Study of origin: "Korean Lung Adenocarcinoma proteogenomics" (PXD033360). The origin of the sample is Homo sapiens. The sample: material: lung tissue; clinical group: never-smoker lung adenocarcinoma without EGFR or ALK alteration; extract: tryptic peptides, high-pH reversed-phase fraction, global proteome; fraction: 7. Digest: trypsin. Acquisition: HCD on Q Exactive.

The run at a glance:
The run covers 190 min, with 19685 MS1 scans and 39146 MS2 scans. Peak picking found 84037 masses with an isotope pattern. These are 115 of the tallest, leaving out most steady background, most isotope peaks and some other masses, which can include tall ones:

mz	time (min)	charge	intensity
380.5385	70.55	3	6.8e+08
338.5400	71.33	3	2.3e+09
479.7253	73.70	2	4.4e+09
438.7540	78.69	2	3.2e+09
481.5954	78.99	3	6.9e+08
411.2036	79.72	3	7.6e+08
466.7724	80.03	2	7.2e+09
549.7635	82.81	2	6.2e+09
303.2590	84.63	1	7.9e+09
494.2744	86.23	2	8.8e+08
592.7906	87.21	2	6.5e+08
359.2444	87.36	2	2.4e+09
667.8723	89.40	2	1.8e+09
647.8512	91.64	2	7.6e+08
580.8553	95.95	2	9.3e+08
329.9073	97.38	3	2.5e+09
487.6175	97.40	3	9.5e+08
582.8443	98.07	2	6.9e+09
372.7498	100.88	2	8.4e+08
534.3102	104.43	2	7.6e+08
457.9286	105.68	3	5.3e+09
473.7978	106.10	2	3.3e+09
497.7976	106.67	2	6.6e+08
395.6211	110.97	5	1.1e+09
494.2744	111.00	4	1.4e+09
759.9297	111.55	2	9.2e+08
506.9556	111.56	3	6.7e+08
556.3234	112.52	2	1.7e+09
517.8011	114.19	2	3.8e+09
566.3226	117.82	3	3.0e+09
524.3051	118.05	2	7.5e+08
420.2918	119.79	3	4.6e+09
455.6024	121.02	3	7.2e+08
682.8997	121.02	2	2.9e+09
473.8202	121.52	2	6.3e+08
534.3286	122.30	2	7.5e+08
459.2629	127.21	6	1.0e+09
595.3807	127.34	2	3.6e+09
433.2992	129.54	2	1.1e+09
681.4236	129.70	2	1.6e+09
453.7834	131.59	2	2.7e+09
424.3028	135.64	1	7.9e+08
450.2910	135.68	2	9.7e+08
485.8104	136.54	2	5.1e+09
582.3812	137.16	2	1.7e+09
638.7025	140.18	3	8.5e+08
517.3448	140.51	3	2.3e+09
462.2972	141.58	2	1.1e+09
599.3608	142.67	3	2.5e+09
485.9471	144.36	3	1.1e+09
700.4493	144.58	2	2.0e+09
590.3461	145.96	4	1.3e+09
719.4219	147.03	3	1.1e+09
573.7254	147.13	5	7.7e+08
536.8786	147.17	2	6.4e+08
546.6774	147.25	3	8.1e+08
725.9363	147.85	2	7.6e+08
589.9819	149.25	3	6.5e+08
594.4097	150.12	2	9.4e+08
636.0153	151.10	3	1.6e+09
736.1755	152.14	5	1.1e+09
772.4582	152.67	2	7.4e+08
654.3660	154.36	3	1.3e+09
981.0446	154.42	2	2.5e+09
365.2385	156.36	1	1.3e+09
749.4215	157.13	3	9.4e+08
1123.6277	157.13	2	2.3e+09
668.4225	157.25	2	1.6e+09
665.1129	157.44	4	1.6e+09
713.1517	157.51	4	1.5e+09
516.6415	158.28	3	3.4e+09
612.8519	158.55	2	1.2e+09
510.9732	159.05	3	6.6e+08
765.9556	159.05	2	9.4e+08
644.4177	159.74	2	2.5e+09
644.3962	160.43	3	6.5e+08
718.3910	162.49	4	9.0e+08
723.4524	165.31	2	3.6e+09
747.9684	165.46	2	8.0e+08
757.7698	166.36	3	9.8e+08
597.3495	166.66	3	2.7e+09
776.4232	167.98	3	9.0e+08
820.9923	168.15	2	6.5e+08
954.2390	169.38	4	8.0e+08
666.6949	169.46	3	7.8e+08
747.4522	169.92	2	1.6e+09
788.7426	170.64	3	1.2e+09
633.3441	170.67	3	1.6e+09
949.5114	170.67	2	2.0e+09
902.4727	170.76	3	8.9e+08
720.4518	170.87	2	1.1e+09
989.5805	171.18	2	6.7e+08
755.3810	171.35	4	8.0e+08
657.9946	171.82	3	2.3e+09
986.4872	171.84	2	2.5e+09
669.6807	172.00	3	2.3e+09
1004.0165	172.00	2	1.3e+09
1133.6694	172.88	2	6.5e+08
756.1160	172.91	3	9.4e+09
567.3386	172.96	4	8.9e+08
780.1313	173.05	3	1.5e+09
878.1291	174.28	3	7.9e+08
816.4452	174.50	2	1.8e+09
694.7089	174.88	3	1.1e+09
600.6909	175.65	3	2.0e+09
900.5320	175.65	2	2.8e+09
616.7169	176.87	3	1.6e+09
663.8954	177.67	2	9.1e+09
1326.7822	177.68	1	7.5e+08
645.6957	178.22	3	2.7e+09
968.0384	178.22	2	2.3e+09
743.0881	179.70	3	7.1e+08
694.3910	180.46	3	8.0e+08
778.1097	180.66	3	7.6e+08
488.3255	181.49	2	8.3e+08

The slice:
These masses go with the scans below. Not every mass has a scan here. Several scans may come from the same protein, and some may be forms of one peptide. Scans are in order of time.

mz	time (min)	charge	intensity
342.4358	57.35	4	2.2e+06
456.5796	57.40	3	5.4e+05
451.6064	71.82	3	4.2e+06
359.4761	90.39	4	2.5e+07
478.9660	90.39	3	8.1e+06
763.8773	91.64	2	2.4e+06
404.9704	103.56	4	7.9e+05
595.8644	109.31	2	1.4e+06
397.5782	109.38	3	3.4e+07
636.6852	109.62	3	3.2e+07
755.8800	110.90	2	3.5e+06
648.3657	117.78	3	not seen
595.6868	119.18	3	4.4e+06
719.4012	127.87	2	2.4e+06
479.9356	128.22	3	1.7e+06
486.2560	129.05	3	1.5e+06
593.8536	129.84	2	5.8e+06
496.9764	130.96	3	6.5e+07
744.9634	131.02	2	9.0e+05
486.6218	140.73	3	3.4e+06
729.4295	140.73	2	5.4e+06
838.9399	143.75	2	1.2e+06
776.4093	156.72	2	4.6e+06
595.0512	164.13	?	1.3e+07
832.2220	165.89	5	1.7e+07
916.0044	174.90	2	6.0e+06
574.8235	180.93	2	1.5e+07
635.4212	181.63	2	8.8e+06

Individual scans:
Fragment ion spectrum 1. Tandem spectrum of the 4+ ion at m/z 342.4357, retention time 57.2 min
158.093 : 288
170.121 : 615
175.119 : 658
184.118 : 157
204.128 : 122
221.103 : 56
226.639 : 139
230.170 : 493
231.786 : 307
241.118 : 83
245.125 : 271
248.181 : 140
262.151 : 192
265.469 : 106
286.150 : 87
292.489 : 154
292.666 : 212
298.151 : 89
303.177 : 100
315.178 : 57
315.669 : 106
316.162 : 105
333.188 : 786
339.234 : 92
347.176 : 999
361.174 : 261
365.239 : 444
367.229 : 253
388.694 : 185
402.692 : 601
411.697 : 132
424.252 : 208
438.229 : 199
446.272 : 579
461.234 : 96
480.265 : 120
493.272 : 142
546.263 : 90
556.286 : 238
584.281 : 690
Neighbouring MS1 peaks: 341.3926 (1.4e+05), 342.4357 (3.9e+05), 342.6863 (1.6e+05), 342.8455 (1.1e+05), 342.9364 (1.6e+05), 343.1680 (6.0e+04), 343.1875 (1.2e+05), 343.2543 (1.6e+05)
First choice: (+229.16)-HGC(+57.02)HTVIASR
Probability: 0.99
From: Peroxisomal 2,4-dienoyl-CoA reductase [(3E)-enoyl-CoA-producing] (DECR2, Q9NUI1)
Peak labels: y1 +R = 175.119 | y2 +S = 262.151 | y3 +A = 333.188 | y4 +I = 446.272 | b1 +(+229.16)-H = 367.229 | b1²⁺ = 184.118 | b2 +G = 424.252 | b3 +C(+57.02) = 584.281 | b4²⁺ +H = 361.174 | b4³⁺ = 241.118 | b5²⁺ +T = 411.697 | b6²⁺ +V = 461.234 | y1-NH3 = 158.093 | y2-NH3 = 245.125 | y3-H2O = 315.178 | y3-NH3 = 316.162 | b5-H2O²⁺ = 402.692 | a1 = 339.234 | a3 = 556.286 | tag ion = 230.170

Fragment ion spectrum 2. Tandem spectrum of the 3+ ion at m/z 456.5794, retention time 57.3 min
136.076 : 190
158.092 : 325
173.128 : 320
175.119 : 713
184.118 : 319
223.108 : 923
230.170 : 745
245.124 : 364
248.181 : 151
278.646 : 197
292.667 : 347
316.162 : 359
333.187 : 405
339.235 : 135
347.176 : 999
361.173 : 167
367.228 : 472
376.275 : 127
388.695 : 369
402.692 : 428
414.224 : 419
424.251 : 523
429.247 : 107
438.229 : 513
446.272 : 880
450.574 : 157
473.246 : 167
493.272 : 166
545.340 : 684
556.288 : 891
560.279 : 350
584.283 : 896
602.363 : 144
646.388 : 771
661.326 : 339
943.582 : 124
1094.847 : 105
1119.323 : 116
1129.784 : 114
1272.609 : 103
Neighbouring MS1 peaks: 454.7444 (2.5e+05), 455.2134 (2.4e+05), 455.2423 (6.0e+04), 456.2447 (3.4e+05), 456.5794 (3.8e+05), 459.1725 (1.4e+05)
First choice: (+229.16)-HGC(+57.02)HTVIASR at M+1
Probability: 0.99
From: Peroxisomal 2,4-dienoyl-CoA reductase [(3E)-enoyl-CoA-producing] (DECR2, Q9NUI1)
Peak labels: y1 +R = 175.119 | y3 +AS = 333.187 | y4 +I = 446.272 | y5 +V = 545.340 | y6 +T = 646.388 | b1 +(+229.16)-H = 367.228 | b1²⁺ = 184.118 | b2 +G = 424.251 | b3 +C(+57.02) = 584.283 | b4²⁺ +H = 361.173 | y1-NH3 = 158.092 | y2-NH3 = 245.124 | y3-NH3 = 316.162 | y4-NH3 = 429.247 | b5-H2O²⁺ = 402.692 | a1 = 339.235 | a3 = 556.288 | p-NH3³⁺ = 450.574 | tag ion = 230.170

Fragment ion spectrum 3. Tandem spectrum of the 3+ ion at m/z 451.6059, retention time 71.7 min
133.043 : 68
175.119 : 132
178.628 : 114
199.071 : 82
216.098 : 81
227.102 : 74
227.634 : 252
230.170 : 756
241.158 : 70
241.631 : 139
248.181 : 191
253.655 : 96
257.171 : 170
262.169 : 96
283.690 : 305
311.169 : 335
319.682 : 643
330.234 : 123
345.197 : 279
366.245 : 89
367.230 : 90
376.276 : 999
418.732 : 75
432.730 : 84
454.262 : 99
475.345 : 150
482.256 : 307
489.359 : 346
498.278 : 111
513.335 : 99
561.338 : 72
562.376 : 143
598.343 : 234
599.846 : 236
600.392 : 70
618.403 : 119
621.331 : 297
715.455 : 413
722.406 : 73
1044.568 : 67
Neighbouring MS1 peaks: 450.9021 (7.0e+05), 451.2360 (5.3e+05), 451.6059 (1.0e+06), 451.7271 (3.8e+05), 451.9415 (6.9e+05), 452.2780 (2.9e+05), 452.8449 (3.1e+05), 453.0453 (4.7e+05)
First choice: (+229.16)-HRDPELK(+229.16)
Probability: 0.99
From: DnaJ homolog subfamily C member 11 (DNAJC11, Q9NVH1)
Peak labels: y1 +K(+229.16) = 376.276 | y2 +L = 489.359 | y3 +E = 618.403 | y4 +P = 715.455 | b1 +(+229.16)-H = 367.230 | b2²⁺ +R = 262.169 | b3²⁺ +D = 319.682 | b5²⁺ +PE = 432.730 | y3-H2O = 600.392 | b2-NH3²⁺ = 253.655 | b3-NH3 = 621.331 | b3-NH3²⁺ = 311.169 | PE internal = 227.102 | tag ion = 230.170

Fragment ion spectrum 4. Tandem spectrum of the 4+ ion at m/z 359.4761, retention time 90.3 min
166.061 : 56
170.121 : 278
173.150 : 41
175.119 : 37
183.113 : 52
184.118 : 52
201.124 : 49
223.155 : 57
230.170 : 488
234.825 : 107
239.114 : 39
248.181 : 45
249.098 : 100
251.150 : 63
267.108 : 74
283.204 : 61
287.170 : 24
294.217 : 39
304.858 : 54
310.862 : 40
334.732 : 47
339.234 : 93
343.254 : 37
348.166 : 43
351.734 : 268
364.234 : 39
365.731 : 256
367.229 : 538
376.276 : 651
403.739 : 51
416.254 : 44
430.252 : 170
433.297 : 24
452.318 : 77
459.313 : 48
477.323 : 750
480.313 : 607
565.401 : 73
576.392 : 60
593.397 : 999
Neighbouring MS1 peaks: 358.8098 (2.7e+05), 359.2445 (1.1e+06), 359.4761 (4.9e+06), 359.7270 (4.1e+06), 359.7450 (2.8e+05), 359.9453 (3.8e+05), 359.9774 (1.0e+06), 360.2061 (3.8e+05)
First choice: (+229.16)-HLIHEVTK(+229.16)
Probability: 0.99
From: Neutral alpha-glucosidase AB (GANAB, Q14697)
Peak labels: y1 +K(+229.16) = 376.276 | y2 +T = 477.323 | y3 +V = 576.392 | b1 +(+229.16)-H = 367.229 | b1²⁺ = 184.118 | b2 +L = 480.313 | b3 +I = 593.397 | b4²⁺ +H = 365.731 | b5²⁺ +E = 430.252 | b5³⁺ = 287.170 | y2-H2O = 459.313 | a1 = 339.234 | a2 = 452.318 | a3 = 565.401 | VT-H2O internal = 183.113 | VT internal = 201.124 | IH-CO internal = 223.155 | HE-CO internal = 239.114 | HE-H2O internal = 249.098 | IH internal = 251.150 | HE internal = 267.108 | LIH internal = 364.234 | tag ion = 230.170

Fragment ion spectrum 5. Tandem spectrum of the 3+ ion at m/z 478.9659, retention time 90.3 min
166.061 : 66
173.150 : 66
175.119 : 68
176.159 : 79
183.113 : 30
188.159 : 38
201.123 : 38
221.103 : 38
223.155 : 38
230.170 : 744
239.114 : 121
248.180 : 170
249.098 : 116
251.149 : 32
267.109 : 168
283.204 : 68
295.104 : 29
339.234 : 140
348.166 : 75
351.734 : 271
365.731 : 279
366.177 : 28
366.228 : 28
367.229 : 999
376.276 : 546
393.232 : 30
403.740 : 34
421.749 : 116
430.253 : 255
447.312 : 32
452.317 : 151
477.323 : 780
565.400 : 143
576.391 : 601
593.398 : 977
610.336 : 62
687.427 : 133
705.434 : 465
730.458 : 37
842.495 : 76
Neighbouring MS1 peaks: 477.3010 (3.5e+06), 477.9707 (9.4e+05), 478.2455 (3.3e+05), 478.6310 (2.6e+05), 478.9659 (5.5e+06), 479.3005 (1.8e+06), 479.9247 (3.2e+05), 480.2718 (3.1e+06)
Same neutral mass as scan 4, at another charge and at about the same time. Recurring here: scan 4's b1, b3, b4²⁺, b5²⁺, y1, y2 and y3.
First choice: (+229.16)-HLIHEVTK(+229.16)
Probability: 0.99
From: Neutral alpha-glucosidase AB (GANAB, Q14697)
Peak labels: y1 +K(+229.16) = 376.276 | y2 +T = 477.323 | y3 +V = 576.391 | y4 +E = 705.434 | y5 +H = 842.495 | y5²⁺ = 421.749 | b1 +(+229.16)-H = 367.229 | b3 +LI = 593.398 | b4 +H = 730.458 | b4²⁺ = 365.731 | b5²⁺ +E = 430.253 | y4-H2O = 687.427 | a1 = 339.234 | a2 = 452.317 | a3 = 565.400 | VT-H2O internal = 183.113 | VT internal = 201.123 | IH-CO internal = 223.155 | HE-CO internal = 239.114 | HE-H2O internal = 249.098 | IH internal = 251.149 | HE internal = 267.109 | HEV-H2O internal = 348.166 | HEV internal = 366.177 | tag ion = 230.170

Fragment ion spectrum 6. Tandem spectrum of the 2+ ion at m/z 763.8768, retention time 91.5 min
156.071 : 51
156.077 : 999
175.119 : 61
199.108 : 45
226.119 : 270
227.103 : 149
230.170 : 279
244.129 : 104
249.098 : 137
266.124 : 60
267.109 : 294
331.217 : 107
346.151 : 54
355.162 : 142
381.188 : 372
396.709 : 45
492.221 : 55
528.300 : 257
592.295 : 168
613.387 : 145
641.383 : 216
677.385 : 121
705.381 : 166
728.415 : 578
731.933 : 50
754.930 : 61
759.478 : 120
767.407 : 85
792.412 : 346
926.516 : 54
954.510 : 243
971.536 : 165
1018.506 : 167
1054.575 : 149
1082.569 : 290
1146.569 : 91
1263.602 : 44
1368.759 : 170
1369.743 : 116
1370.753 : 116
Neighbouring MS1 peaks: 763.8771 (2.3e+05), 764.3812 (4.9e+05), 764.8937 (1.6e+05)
First choice: (+229.16)-TM(+15.99)NISPEQPQH
Probability: 0.99
From: SEC23-interacting protein (SEC23IP, Q9Y6Y8)
Peak labels: y1 +H = 156.077 | y3 +PQ = 381.188 | b1 +(+229.16)-T = 331.217 | b3 +M(+15.99)N = 592.295 | b4 +I = 705.381 | b5 +S = 792.412 | b7 +PE = 1018.506 | b8 +Q = 1146.569 | y2-H2O = 266.124 | y2-NH3 = 267.109 | y4-NH3 = 492.221 | b3-CH4SO = 528.300 | b4-CH4SO = 641.383 | b5-CH4SO = 728.415 | b7-CH4SO = 954.510 | b8-CH4SO = 1082.569 | a4 = 677.385 | PEQ internal = 355.162 | tag ion = 230.170

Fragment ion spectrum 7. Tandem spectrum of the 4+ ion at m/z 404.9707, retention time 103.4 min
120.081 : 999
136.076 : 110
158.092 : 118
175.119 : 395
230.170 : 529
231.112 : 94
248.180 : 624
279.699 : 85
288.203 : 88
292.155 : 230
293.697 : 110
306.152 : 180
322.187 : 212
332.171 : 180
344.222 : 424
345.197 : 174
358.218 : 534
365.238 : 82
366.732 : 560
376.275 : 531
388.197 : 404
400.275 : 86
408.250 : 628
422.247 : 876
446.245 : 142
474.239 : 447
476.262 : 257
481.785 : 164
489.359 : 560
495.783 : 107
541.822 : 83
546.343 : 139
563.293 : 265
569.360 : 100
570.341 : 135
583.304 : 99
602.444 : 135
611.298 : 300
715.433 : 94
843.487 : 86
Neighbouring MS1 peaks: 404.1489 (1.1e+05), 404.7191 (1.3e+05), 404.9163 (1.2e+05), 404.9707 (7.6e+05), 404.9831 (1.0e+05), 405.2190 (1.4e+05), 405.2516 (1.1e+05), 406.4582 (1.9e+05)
First choice: (+229.16)-RISEQFTAMFR at M+2
Probability: 0.98
From: Tubulin beta-4B chain (TUBB4B, P68371) (or a close relative)
Peak labels: y1 +R = 175.119 | y2 +F = 322.187 | b3²⁺ +(+229.16)-RIS = 293.697 | b4 +E = 715.433 | b4²⁺ = 358.218 | b5 +Q = 843.487 | b5²⁺ = 422.247 | b6²⁺ +F = 495.783 | y1-NH3 = 158.092 | b3-NH3 = 569.360 | imm. F = 120.081 | tag ion = 230.170

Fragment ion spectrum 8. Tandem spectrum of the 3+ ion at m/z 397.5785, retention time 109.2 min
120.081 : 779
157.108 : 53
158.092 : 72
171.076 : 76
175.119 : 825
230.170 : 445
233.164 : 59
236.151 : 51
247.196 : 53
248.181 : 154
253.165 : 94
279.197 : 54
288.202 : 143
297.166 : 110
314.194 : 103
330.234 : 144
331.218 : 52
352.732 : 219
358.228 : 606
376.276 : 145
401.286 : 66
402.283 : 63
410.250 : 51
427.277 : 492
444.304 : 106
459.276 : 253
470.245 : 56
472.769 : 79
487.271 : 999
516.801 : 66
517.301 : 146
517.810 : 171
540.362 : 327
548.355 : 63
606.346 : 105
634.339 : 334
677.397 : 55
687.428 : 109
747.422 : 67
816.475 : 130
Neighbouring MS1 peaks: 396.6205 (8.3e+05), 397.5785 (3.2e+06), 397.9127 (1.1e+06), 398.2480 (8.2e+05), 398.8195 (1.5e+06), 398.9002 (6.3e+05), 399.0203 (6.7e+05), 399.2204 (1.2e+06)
First choice: (+229.16)-QEFLLRR
Probability: 0.95
From: Neutral alpha-glucosidase AB (GANAB, Q14697)
Peak labels: y1 +R = 175.119 | y2 +R = 331.218 | y3 +L = 444.304 | y4²⁺ +L = 279.197 | y5²⁺ +F = 352.732 | b1 +(+229.16)-Q = 358.228 | b2 +E = 487.271 | b3 +F = 634.339 | b4 +L = 747.422 | y1-H2O = 157.108 | y1-NH3 = 158.092 | y2-NH3 = 314.194 | y3-NH3 = 427.277 | y4-NH3 = 540.362 | y5-NH3 = 687.428 | y6-NH3 = 816.475 | b2-NH3 = 470.245 | a1 = 330.234 | a2 = 459.276 | a3 = 606.346 | imm. F = 120.081 | tag ion = 230.170

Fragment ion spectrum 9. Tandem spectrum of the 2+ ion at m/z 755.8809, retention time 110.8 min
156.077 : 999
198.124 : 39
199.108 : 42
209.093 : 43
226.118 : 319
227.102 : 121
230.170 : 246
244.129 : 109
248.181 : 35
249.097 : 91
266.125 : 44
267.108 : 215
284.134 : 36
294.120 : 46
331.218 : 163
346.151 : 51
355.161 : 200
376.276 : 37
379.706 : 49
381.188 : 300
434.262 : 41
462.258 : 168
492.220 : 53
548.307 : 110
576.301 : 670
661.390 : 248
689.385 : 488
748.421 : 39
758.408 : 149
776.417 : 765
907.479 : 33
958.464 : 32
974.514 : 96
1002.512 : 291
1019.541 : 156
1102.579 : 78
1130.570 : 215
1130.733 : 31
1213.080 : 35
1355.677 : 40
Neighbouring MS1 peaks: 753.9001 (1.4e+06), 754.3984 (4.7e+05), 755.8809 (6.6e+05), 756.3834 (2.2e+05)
Compared with scan 6, the neutral mass is about 15.99 Da lighter. Shared peaks include scan 6's b1, y1 and y3. Moved by the same mass: that scan's b3 to 576.301, b4 to 689.385, b5 to 776.417, b7 to 1002.512, b8 to 1130.570.
First choice: (+229.16)-TMNISPEQPQH
Probability: 0.99
From: SEC23-interacting protein (SEC23IP, Q9Y6Y8)
Peak labels: y1 +H = 156.077 | y2 +Q = 284.134 | y3 +P = 381.188 | b1 +(+229.16)-T = 331.218 | b2 +M = 462.258 | b3 +N = 576.301 | b4 +I = 689.385 | b5 +S = 776.417 | b7 +PE = 1002.512 | b8 +Q = 1130.570 | b10 +PQ = 1355.677 | y2-H2O = 266.125 | y2-NH3 = 267.108 | y4-NH3 = 492.220 | b5-H2O = 758.408 | a2 = 434.262 | a3 = 548.307 | a4 = 661.390 | a5 = 748.421 | a7 = 974.514 | a8 = 1102.579 | QP-CO internal = 198.124 | PE-CO internal = 199.108 | PE-H2O internal = 209.093 | QP internal = 226.118 | PE internal = 227.102 | PEQ internal = 355.161 | tag ion = 230.170

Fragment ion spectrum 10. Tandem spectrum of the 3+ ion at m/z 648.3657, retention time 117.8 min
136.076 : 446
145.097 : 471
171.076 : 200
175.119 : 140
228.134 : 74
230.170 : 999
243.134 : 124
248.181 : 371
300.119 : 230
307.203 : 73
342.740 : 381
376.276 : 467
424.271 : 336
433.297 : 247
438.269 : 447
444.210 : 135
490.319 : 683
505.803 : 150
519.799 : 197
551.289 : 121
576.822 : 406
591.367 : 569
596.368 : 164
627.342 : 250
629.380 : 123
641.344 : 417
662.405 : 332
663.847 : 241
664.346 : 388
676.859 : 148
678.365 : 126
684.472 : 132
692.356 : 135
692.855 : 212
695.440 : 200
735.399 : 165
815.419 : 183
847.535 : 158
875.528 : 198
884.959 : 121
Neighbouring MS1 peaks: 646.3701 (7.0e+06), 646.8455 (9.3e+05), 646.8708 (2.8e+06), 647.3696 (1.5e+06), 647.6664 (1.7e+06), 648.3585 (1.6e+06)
First choice: (+229.16)-RINVYYNEATGGK(+229.16)
Probability: 0.99
From: Tubulin beta-4B chain (TUBB4B, P68371)
Peak labels: y1 +K(+229.16) = 376.276 | y2 +G = 433.297 | y3 +G = 490.319 | y4 +T = 591.367 | y5 +A = 662.405 | b3²⁺ +(+229.16)-RIN = 307.203 | b5 +VY = 875.528 | b5²⁺ = 438.269 | b6²⁺ +Y = 519.799 | b7²⁺ +N = 576.822 | b8²⁺ +E = 641.344 | b9²⁺ +A = 676.859 | b3-NH3 = 596.368 | b4-NH3 = 695.440 | a5 = 847.535 | IN internal = 228.134 | imm. Y = 136.076 | tag ion = 230.170

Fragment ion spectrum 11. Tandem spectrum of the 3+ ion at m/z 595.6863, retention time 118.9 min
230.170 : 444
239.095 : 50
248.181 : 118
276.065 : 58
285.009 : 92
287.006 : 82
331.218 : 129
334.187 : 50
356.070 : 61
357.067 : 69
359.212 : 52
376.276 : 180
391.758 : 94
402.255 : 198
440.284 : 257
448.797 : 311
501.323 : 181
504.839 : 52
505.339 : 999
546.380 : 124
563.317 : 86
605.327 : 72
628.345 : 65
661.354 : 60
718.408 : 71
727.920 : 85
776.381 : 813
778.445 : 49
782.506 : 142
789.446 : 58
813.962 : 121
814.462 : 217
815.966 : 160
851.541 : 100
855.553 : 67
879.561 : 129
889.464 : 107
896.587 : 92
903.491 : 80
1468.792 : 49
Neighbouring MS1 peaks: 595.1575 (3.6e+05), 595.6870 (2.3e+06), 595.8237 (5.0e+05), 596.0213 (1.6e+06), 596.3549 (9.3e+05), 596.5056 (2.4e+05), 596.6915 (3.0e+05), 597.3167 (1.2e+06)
First choice: (+229.16)-TAVC(+57.02)DIPPRGLK(+229.16)
Probability: 0.99
From: Tubulin beta-4B chain (TUBB4B, P68371) (or a close relative)
Peak labels: y1 +K(+229.16) = 376.276 | y3 +GL = 546.380 | y6 +PPR = 896.587 | y6²⁺ = 448.797 | y7²⁺ +I = 505.339 | y11²⁺ = 727.920 | b1 +(+229.16)-T = 331.218 | b2 +A = 402.255 | b3 +V = 501.323 | b4 +C(+57.02) = 661.354 | b5 +D = 776.381 | b6 +I = 889.464 | y5-NH3 = 782.506 | y5-NH3²⁺ = 391.758 | y6-NH3 = 879.561 | y6-NH3²⁺ = 440.284 | C(+57.02)D internal = 276.065 | tag ion = 230.170

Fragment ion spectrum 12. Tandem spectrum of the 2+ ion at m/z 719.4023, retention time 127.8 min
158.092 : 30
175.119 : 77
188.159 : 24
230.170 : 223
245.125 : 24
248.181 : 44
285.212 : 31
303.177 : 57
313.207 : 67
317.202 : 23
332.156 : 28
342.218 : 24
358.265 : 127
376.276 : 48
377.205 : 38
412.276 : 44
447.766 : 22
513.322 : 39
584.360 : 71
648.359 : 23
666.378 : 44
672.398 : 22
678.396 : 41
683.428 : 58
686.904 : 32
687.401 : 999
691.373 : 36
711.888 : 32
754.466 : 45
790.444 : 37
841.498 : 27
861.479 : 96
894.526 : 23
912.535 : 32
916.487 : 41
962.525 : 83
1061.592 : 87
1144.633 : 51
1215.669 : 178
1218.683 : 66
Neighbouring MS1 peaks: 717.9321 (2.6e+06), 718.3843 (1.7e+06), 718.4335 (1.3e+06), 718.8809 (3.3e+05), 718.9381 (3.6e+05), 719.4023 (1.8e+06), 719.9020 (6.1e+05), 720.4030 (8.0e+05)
First choice: (+229.16)-M(+15.99)VTAVASALSSR
Probability: 0.99
From: Hemoglobin subunit gamma-1 (HBG1, P69891) (or a close relative)
Peak labels: y1 +R = 175.119 | y7 = 691.373 | y8 +V = 790.444 | y9 +A = 861.479 | y10 +T = 962.525 | y11 +V = 1061.592 | b1 +(+229.16)-M(+15.99) = 377.205 | b4 +VTA = 648.359 | y1-NH3 = 158.092 | y2-NH3 = 245.125 | y3-NH3 = 332.156 | b2-CH4SO = 412.276 | b3-CH4SO = 513.322 | b4-CH4SO = 584.360 | b5-CH4SO = 683.428 | b6-CH4SO = 754.466 | b7-CH4SO = 841.498 | b8-CH4SO = 912.535 | p-CH4SO²⁺ = 687.401 | tag ion = 230.170

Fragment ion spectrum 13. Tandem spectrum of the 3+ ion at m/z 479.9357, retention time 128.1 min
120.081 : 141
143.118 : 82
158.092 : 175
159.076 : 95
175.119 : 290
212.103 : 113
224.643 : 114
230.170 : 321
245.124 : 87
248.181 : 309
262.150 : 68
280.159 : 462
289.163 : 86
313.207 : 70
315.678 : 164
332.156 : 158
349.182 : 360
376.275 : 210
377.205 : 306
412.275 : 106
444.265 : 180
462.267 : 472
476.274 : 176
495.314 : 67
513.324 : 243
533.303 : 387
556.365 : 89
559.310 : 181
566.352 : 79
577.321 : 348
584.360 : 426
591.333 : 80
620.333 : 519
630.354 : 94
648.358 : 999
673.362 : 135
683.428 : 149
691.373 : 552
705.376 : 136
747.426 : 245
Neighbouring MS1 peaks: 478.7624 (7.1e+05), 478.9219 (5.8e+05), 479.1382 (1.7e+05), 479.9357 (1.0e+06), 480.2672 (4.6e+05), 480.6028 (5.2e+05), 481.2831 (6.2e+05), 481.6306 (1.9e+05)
The same neutral mass as scan 12, in a different charge state and at about the same time. Shared peaks include that scan's b1, b4, y1 and y7.
First choice: (+229.16)-M(+15.99)VTAVASALSSR
Probability: 0.99
From: Hemoglobin subunit gamma-1 (HBG1, P69891) (or a close relative)
Peak labels: y1 +R = 175.119 | y2 +S = 262.150 | y3 +S = 349.182 | y4 +L = 462.267 | y5 +A = 533.303 | y6 +S = 620.333 | y7 +A = 691.373 | b1 +(+229.16)-M(+15.99) = 377.205 | b2 +V = 476.274 | b3 +T = 577.321 | b4 +A = 648.358 | b5 +V = 747.426 | y1-NH3 = 158.092 | y2-NH3 = 245.124 | y3-NH3 = 332.156 | y7-H2O = 673.362 | b2-CH4SO = 412.275 | b3-CH4SO = 513.324 | b3-H2O = 559.310 | b4-CH4SO = 584.360 | b4-H2O = 630.354 | b5-CH4SO = 683.428 | AS internal = 159.076 | tag ion = 230.170

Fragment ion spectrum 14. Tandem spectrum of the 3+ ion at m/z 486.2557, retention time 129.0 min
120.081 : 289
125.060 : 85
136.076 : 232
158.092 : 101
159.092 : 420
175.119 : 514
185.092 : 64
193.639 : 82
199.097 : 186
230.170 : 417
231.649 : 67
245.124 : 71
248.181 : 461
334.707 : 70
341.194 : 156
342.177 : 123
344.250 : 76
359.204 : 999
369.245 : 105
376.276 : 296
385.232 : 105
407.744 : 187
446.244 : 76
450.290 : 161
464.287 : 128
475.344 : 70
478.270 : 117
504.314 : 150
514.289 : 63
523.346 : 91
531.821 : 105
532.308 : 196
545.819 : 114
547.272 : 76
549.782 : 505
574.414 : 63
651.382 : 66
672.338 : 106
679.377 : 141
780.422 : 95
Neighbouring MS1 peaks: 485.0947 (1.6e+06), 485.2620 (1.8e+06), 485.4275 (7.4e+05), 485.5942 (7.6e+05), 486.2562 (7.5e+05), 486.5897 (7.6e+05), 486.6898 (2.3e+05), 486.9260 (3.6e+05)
First choice: (+229.16)-RYFTWDPSR
Probability: 0.90
From: Neutral alpha-glucosidase AB (GANAB, Q14697)
Peak labels: y1 +R = 175.119 | y3 +PS = 359.204 | b1²⁺ +(+229.16)-R = 193.639 | b6²⁺ = 549.782 | y1-NH3 = 158.092 | y2-NH3 = 245.124 | y3-H2O = 341.194 | y3-NH3 = 342.177 | b2-NH3 = 532.308 | b3-NH3 = 679.377 | b4-NH3 = 780.422 | PS internal = 185.092 | imm. F = 120.081 | imm. Y = 136.076 | imm. W = 159.092 | tag ion = 230.170

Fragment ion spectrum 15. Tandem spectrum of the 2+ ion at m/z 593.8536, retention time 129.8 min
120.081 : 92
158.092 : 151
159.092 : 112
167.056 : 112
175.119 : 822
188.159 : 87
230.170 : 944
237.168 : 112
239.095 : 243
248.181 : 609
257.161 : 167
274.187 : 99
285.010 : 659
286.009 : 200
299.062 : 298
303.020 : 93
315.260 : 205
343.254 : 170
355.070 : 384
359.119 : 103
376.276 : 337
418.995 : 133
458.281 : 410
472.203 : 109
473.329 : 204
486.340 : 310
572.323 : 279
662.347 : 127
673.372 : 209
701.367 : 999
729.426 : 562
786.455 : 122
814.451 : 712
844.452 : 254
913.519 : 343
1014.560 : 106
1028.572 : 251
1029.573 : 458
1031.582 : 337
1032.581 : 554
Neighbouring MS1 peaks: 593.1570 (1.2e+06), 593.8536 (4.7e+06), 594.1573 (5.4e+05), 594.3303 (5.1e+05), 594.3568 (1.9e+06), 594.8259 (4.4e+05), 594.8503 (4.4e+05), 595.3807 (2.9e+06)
First choice: (+229.16)-IDNELVVR
Probability: 0.99
From: NADH-cytochrome b5 reductase 2 (CYB5R2, Q6BCY4)
Peak labels: y1 +R = 175.119 | y2 +V = 274.187 | y4 +LV = 486.340 | y6 +NE = 729.426 | y7 +D = 844.452 | b1 +(+229.16)-I = 343.254 | b2 +D = 458.281 | b3 +N = 572.323 | b4 +E = 701.367 | b5 +L = 814.451 | b6 +V = 913.519 | y1-NH3 = 158.092 | y2-NH3 = 257.161 | a1 = 315.260 | a4 = 673.372 | a5 = 786.455 | DNE internal = 359.119 | DNEL internal = 472.203 | tag ion = 230.170

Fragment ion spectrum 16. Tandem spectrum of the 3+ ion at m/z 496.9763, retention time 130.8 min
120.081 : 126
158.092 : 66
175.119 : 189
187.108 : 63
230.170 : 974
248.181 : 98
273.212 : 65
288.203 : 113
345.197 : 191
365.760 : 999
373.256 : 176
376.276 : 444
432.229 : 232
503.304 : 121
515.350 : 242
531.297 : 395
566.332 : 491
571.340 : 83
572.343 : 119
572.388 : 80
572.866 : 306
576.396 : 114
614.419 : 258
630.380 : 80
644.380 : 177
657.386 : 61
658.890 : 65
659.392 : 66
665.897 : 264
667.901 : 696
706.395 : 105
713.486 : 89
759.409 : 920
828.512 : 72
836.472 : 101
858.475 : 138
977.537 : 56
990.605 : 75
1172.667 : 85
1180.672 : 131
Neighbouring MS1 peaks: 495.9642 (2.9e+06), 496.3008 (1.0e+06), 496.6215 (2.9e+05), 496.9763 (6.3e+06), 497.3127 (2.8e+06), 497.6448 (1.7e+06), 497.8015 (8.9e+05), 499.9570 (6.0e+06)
First choice: (+229.16)-DSVLDVVRK(+229.16)
Probability: 0.99
From: Tubulin beta-4B chain (TUBB4B, P68371) (or a close relative)
Peak labels: y1 +K(+229.16) = 376.276 | y4²⁺ +VVR = 365.760 | y8²⁺ = 572.866 | b1 +(+229.16)-D = 345.197 | b2 +S = 432.229 | b3 +V = 531.297 | b4 +L = 644.380 | b5 +D = 759.409 | b6 +V = 858.475 | y2-NH3 = 515.350 | y3-NH3 = 614.419 | y4-NH3 = 713.486 | y5-NH3 = 828.512 | a3 = 503.304 | SV internal = 187.108 | tag ion = 230.170

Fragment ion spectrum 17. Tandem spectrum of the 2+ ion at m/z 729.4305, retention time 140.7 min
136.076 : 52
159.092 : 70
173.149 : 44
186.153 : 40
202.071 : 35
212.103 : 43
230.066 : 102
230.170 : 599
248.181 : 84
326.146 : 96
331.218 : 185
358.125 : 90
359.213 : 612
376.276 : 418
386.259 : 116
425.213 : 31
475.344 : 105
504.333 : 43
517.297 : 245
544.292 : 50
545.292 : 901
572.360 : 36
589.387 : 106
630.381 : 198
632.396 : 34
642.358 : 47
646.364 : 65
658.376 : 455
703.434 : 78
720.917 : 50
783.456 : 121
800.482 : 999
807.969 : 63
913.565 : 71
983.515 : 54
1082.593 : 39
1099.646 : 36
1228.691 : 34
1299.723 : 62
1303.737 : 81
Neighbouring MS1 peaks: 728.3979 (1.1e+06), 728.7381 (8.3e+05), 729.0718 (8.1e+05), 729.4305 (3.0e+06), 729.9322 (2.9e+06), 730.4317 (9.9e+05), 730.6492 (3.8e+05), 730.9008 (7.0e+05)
First choice: (+229.16)-EWIPNNVK(+229.16)
Probability: 0.99
From: Tubulin beta-4B chain (TUBB4B, P68371) (or a close relative)
Peak labels: y1 +K(+229.16) = 376.276 | y2 +V = 475.344 | y3 +N = 589.387 | y4 +N = 703.434 | y5 +P = 800.482 | y6 +I = 913.565 | y7 +W = 1099.646 | b1 +(+229.16)-E = 359.213 | b2 +W = 545.292 | b3 +I = 658.376 | b6 +PNN = 983.515 | b7 +V = 1082.593 | y3-NH3 = 572.360 | y5-NH3 = 783.456 | a1 = 331.218 | a2 = 517.297 | a3 = 630.381 | p-NH3²⁺ = 720.917 | PN internal = 212.103 | PNN internal = 326.146 | PNNV internal = 425.213 | imm. W = 159.092 | tag ion = 230.170

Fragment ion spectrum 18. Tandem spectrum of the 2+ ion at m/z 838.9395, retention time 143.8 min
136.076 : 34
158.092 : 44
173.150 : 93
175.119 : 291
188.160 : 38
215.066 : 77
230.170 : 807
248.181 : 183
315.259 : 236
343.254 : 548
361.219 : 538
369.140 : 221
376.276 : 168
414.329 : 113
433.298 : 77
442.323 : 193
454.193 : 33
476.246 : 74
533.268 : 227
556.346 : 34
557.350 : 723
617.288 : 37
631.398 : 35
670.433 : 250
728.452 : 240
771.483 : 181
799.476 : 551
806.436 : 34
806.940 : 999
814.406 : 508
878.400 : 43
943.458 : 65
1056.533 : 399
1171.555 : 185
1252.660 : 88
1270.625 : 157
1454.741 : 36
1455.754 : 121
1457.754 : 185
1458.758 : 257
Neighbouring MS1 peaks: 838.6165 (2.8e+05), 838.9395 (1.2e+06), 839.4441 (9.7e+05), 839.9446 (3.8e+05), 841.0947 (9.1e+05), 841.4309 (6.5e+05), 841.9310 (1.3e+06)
First choice: (+229.16)-LVDLEP(+15.99)GTMDSVR
Probability: 0.70
Next best: (+229.16)-LVDLEPGTM(+15.99)DSVR (0.25)
These differ only in where the modification sits.
From: Tubulin beta-4B chain (TUBB4B, P68371) (or a close relative)
Peak labels (first sequence): y1 +R = 175.119 | y3 +SV = 361.219 | y4 +D = 476.246 | y8 = 878.400 | b1 +(+229.16)-L = 343.254 | b2 +V = 442.323 | b3 +D = 557.350 | b4 +L = 670.433 | b5 +E = 799.476 | y1-NH3 = 158.092 | a1 = 315.259 | a2 = 414.329 | a5 = 771.483 | tag ion = 230.170

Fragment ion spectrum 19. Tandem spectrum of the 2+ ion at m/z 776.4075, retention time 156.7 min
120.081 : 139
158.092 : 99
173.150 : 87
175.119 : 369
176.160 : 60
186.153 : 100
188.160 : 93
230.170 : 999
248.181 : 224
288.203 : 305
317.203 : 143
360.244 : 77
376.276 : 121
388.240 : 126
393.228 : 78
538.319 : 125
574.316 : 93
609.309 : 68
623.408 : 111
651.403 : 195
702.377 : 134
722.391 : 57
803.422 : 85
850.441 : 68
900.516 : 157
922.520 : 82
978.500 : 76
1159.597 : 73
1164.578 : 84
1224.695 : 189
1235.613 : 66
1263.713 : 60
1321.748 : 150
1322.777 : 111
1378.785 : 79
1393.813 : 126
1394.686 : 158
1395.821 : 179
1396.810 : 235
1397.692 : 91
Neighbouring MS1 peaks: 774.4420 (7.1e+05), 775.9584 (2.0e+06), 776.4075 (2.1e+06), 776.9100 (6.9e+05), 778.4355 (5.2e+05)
First choice: (+229.16)-SAWQTLNEFAR
Probability: 0.99
From: SEC23-interacting protein (SEC23IP, Q9Y6Y8)
Peak labels: y1 +R = 175.119 | y3 +FA = 393.228 | y7 = 850.441 | y8 +Q = 978.500 | y9 +W = 1164.578 | y10 +A = 1235.613 | b1 +(+229.16)-S = 317.203 | b2 +A = 388.240 | b3 +W = 574.316 | b4 +Q = 702.377 | b5 +T = 803.422 | b8 +LNE = 1159.597 | y1-NH3 = 158.092 | y10-H2O²⁺ = 609.309 | a2 = 360.244 | imm. F = 120.081 | tag ion = 230.170

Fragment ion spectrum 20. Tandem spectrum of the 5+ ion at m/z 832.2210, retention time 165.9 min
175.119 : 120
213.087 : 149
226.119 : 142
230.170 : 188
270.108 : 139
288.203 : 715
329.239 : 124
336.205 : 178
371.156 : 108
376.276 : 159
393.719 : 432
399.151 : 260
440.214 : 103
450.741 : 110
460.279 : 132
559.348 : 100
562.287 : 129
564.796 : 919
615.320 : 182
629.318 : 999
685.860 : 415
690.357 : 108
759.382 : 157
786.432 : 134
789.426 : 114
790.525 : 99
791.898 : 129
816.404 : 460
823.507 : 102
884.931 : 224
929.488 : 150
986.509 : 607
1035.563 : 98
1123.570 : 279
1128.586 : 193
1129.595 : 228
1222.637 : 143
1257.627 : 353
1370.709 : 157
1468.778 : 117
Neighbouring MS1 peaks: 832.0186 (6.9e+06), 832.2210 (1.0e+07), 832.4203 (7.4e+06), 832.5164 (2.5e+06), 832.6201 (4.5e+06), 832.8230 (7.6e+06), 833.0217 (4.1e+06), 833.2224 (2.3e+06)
First choice: (+229.16)-RGIDDNLDEIPDGEMPQVDHLVFVVHGIGPVC(+57.02)DLR at M+1
Probability: 0.90
Next best: (+229.16)-RGIDDNLDEIPDGEMPQ(+0.98)VDHLVFVVHGIGPVC(+57.02)DLR (0.05)
The extra dalton could be deamidation or an isotope peak.
From: SEC23-interacting protein (SEC23IP, Q9Y6Y8)
Peak labels (first sequence): y1 +R = 175.119 | y2 +L = 288.203 | y6 = 759.382 | y7 +G = 816.404 | y8 +I = 929.488 | y9 +G = 986.509 | y10 +H = 1123.570 | y10²⁺ = 562.287 | y11 +V = 1222.637 | y13 +FV = 1468.778 | b4²⁺ = 336.205 | b5 +D = 786.432 | b5²⁺ = 393.719 | b6²⁺ +N = 450.741 | b8 +LD = 1128.586 | b8²⁺ = 564.796 | b9 +E = 1257.627 | b9²⁺ = 629.318 | b10 +I = 1370.709 | b10²⁺ = 685.860 | b12²⁺ +PD = 791.898 | b14²⁺ +GE = 884.931 | PD internal = 213.087 | PQ internal = 226.119 | PDG internal = 270.108 | PDGE internal = 399.151 | PQVD internal = 440.214 | PQVDHL internal = 690.357 | tag ion = 230.170 | b8 M+1 = 1129.595

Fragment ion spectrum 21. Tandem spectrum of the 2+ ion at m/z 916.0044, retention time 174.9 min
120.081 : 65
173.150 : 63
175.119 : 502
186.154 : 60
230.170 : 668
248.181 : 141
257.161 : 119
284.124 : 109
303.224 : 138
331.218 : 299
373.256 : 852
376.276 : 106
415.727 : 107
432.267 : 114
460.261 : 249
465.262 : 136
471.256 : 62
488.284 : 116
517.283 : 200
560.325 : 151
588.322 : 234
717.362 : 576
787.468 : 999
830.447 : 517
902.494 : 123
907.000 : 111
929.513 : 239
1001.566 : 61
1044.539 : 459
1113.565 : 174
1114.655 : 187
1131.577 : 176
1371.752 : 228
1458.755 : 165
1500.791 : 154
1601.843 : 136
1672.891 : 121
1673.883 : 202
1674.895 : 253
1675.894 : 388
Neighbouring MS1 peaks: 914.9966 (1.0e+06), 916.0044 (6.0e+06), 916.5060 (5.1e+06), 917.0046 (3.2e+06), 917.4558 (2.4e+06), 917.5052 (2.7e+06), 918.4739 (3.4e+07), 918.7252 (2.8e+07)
First choice: (+229.16)-TEGAELVDSVLDVVR
Probability: 0.99
From: Tubulin beta-4B chain (TUBB4B, P68371) (or a close relative)
Peak labels: y1 +R = 175.119 | y3 +VV = 373.256 | y4 +D = 488.284 | y7 +SVL = 787.468 | y8 +D = 902.494 | y9 +V = 1001.566 | y10 +L = 1114.655 | y13 +GAE = 1371.752 | y14 +E = 1500.791 | b1 +(+229.16)-T = 331.218 | b2 +E = 460.261 | b3 +G = 517.283 | b4 +A = 588.322 | b5 +E = 717.362 | b6 +L = 830.447 | b7 +V = 929.513 | b8 +D = 1044.539 | b9 +S = 1131.577 | b12 +VLD = 1458.755 | y2-NH3 = 257.161 | y4-NH3 = 471.256 | b9-H2O = 1113.565 | a1 = 303.224 | a2 = 432.267 | a4 = 560.325 | p-H2O²⁺ = 907.000 | tag ion = 230.170

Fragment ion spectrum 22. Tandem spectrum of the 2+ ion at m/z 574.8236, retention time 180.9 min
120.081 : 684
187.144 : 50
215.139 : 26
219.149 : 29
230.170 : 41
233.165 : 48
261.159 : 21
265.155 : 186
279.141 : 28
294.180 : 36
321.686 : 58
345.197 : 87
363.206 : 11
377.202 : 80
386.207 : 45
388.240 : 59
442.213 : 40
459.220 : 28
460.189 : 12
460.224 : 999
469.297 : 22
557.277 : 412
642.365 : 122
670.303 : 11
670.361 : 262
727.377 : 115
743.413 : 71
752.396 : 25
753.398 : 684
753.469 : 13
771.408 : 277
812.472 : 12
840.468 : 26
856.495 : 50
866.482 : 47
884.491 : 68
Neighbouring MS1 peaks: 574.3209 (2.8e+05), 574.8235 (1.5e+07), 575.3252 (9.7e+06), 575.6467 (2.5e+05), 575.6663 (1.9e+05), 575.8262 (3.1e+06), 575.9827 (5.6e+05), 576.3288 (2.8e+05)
First choice: (+229.16)-DDPITLFV
Probability: 0.99
From: Neutral alpha-glucosidase AB (GANAB, Q14697)
Peak labels: y2 +FV = 265.155 | b1 +(+229.16)-D = 345.197 | b2 +D = 460.224 | b3 +P = 557.277 | b4 +I = 670.361 | b5 +T = 771.408 | b6 +L = 884.491 | b2-H2O = 442.213 | b5-H2O = 753.398 | b6-H2O = 866.482 | a4 = 642.365 | a5 = 743.413 | a6 = 856.495 | IT-CO internal = 187.144 | IT internal = 215.139 | LF-CO internal = 233.165 | LF internal = 261.159 | imm. F = 120.081 | tag ion = 230.170

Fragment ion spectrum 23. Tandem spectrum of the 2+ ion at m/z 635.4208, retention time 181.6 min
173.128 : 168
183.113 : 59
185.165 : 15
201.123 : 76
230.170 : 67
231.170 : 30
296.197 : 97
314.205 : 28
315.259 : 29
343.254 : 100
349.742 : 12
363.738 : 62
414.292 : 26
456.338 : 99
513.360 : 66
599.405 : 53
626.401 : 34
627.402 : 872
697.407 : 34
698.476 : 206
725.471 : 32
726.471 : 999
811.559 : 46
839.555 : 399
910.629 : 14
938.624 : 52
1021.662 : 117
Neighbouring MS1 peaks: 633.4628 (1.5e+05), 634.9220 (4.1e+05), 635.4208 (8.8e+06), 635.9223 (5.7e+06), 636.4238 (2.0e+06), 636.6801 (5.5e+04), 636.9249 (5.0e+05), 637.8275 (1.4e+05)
First choice: (+229.16)-LLGNVLVTVL
Probability: 0.99
From: Hemoglobin subunit gamma-1 (HBG1, P69891) (or a close relative)
Peak labels: y2 +VL = 231.170 | b1 +(+229.16)-L = 343.254 | b2 +L = 456.338 | b3 +G = 513.360 | b4 +N = 627.402 | b5 +V = 726.471 | b6 +L = 839.555 | b7 +V = 938.624 | y3-H2O = 314.205 | b8-H2O = 1021.662 | a1 = 315.259 | a4 = 599.405 | a5 = 698.476 | a6 = 811.559 | a7 = 910.629 | VT-CO internal = 173.128 | VT-H2O internal = 183.113 | VT internal = 201.123 | tag ion = 230.170

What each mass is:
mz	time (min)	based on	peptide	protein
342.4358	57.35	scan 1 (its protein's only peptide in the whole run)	(+229.16)-HGC(+57.02)HTVIASR	DECR2 (rests on one peptide)
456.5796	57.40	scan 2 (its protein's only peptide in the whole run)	(+229.16)-HGC(+57.02)HTVIASR at M+1	DECR2 (rests on one peptide)
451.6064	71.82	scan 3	(+229.16)-HRDPELK(+229.16)	DNAJC11
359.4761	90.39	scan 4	(+229.16)-HLIHEVTK(+229.16)	GANAB
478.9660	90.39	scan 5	(+229.16)-HLIHEVTK(+229.16)	GANAB
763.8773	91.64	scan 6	(+229.16)-TM(+15.99)NISPEQPQH	SEC23IP
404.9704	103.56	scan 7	(+229.16)-RISEQFTAMFR at M+2	TUBB4B (or a close relative)
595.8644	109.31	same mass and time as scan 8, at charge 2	(+229.16)-QEFLLRR	GANAB
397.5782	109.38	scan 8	(+229.16)-QEFLLRR	GANAB
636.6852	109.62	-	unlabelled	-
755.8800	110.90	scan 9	(+229.16)-TMNISPEQPQH	SEC23IP
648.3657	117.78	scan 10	(+229.16)-RINVYYNEATGGK(+229.16)	TUBB4B
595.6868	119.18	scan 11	(+229.16)-TAVC(+57.02)DIPPRGLK(+229.16)	TUBB4B (or a close relative)
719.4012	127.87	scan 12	(+229.16)-M(+15.99)VTAVASALSSR	HBG1 (or a close relative)
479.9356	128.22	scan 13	(+229.16)-M(+15.99)VTAVASALSSR	HBG1 (or a close relative)
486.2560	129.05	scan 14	(+229.16)-RYFTWDPSR	GANAB
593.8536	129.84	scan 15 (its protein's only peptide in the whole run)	(+229.16)-IDNELVVR	CYB5R2 (rests on one peptide)
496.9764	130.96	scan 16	(+229.16)-DSVLDVVRK(+229.16)	TUBB4B (or a close relative)
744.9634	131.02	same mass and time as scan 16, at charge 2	(+229.16)-DSVLDVVRK(+229.16)	TUBB4B (or a close relative)
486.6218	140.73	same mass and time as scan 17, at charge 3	(+229.16)-EWIPNNVK(+229.16)	TUBB4B (or a close relative)
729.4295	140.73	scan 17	(+229.16)-EWIPNNVK(+229.16)	TUBB4B (or a close relative)
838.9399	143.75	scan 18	(+229.16)-LVDLEP(+15.99)GTMDSVR (site uncertain)	TUBB4B (or a close relative)
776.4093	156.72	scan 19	(+229.16)-SAWQTLNEFAR	SEC23IP
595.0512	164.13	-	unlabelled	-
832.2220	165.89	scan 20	(+229.16)-RGIDDNLDEIPDGEMPQVDHLVFVVHGIGPVC(+57.02)DLR at M+1	SEC23IP
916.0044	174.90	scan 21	(+229.16)-TEGAELVDSVLDVVR	TUBB4B (or a close relative)
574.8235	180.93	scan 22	(+229.16)-DDPITLFV	GANAB
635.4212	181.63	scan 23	(+229.16)-LLGNVLVTVL	HBG1 (or a close relative)

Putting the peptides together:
- Scans 4, 5, 8, 14 and 22: 4 peptides of Neutral alpha-glucosidase AB (GANAB, Q14697). These scans cover residues 77-84, 437-445, 825-832 and 858-864 of its 944 residues.
- Scans 6, 9, 19 and 20: 3 peptides of SEC23-interacting protein (SEC23IP, Q9Y6Y8). These scans cover residues 426-460, 880-890 and 990-1000 of its 1000 residues.
- Scans 7, 10, 11, 16, 17, 18 and 21: 7 peptides of Tubulin beta-4B chain (TUBB4B, P68371). These scans cover residues 46-58, 65-77, 107-122, 343-362 and 380-390 of its 445 residues. 6 of the peptides could also come from a close relative.
- Scans 12, 13 and 23: 2 peptides of Hemoglobin subunit gamma-1 (HBG1, P69891). These scans cover residues 106-115 and 134-145 of its 147 residues. 1 of the peptides could also come from a close relative.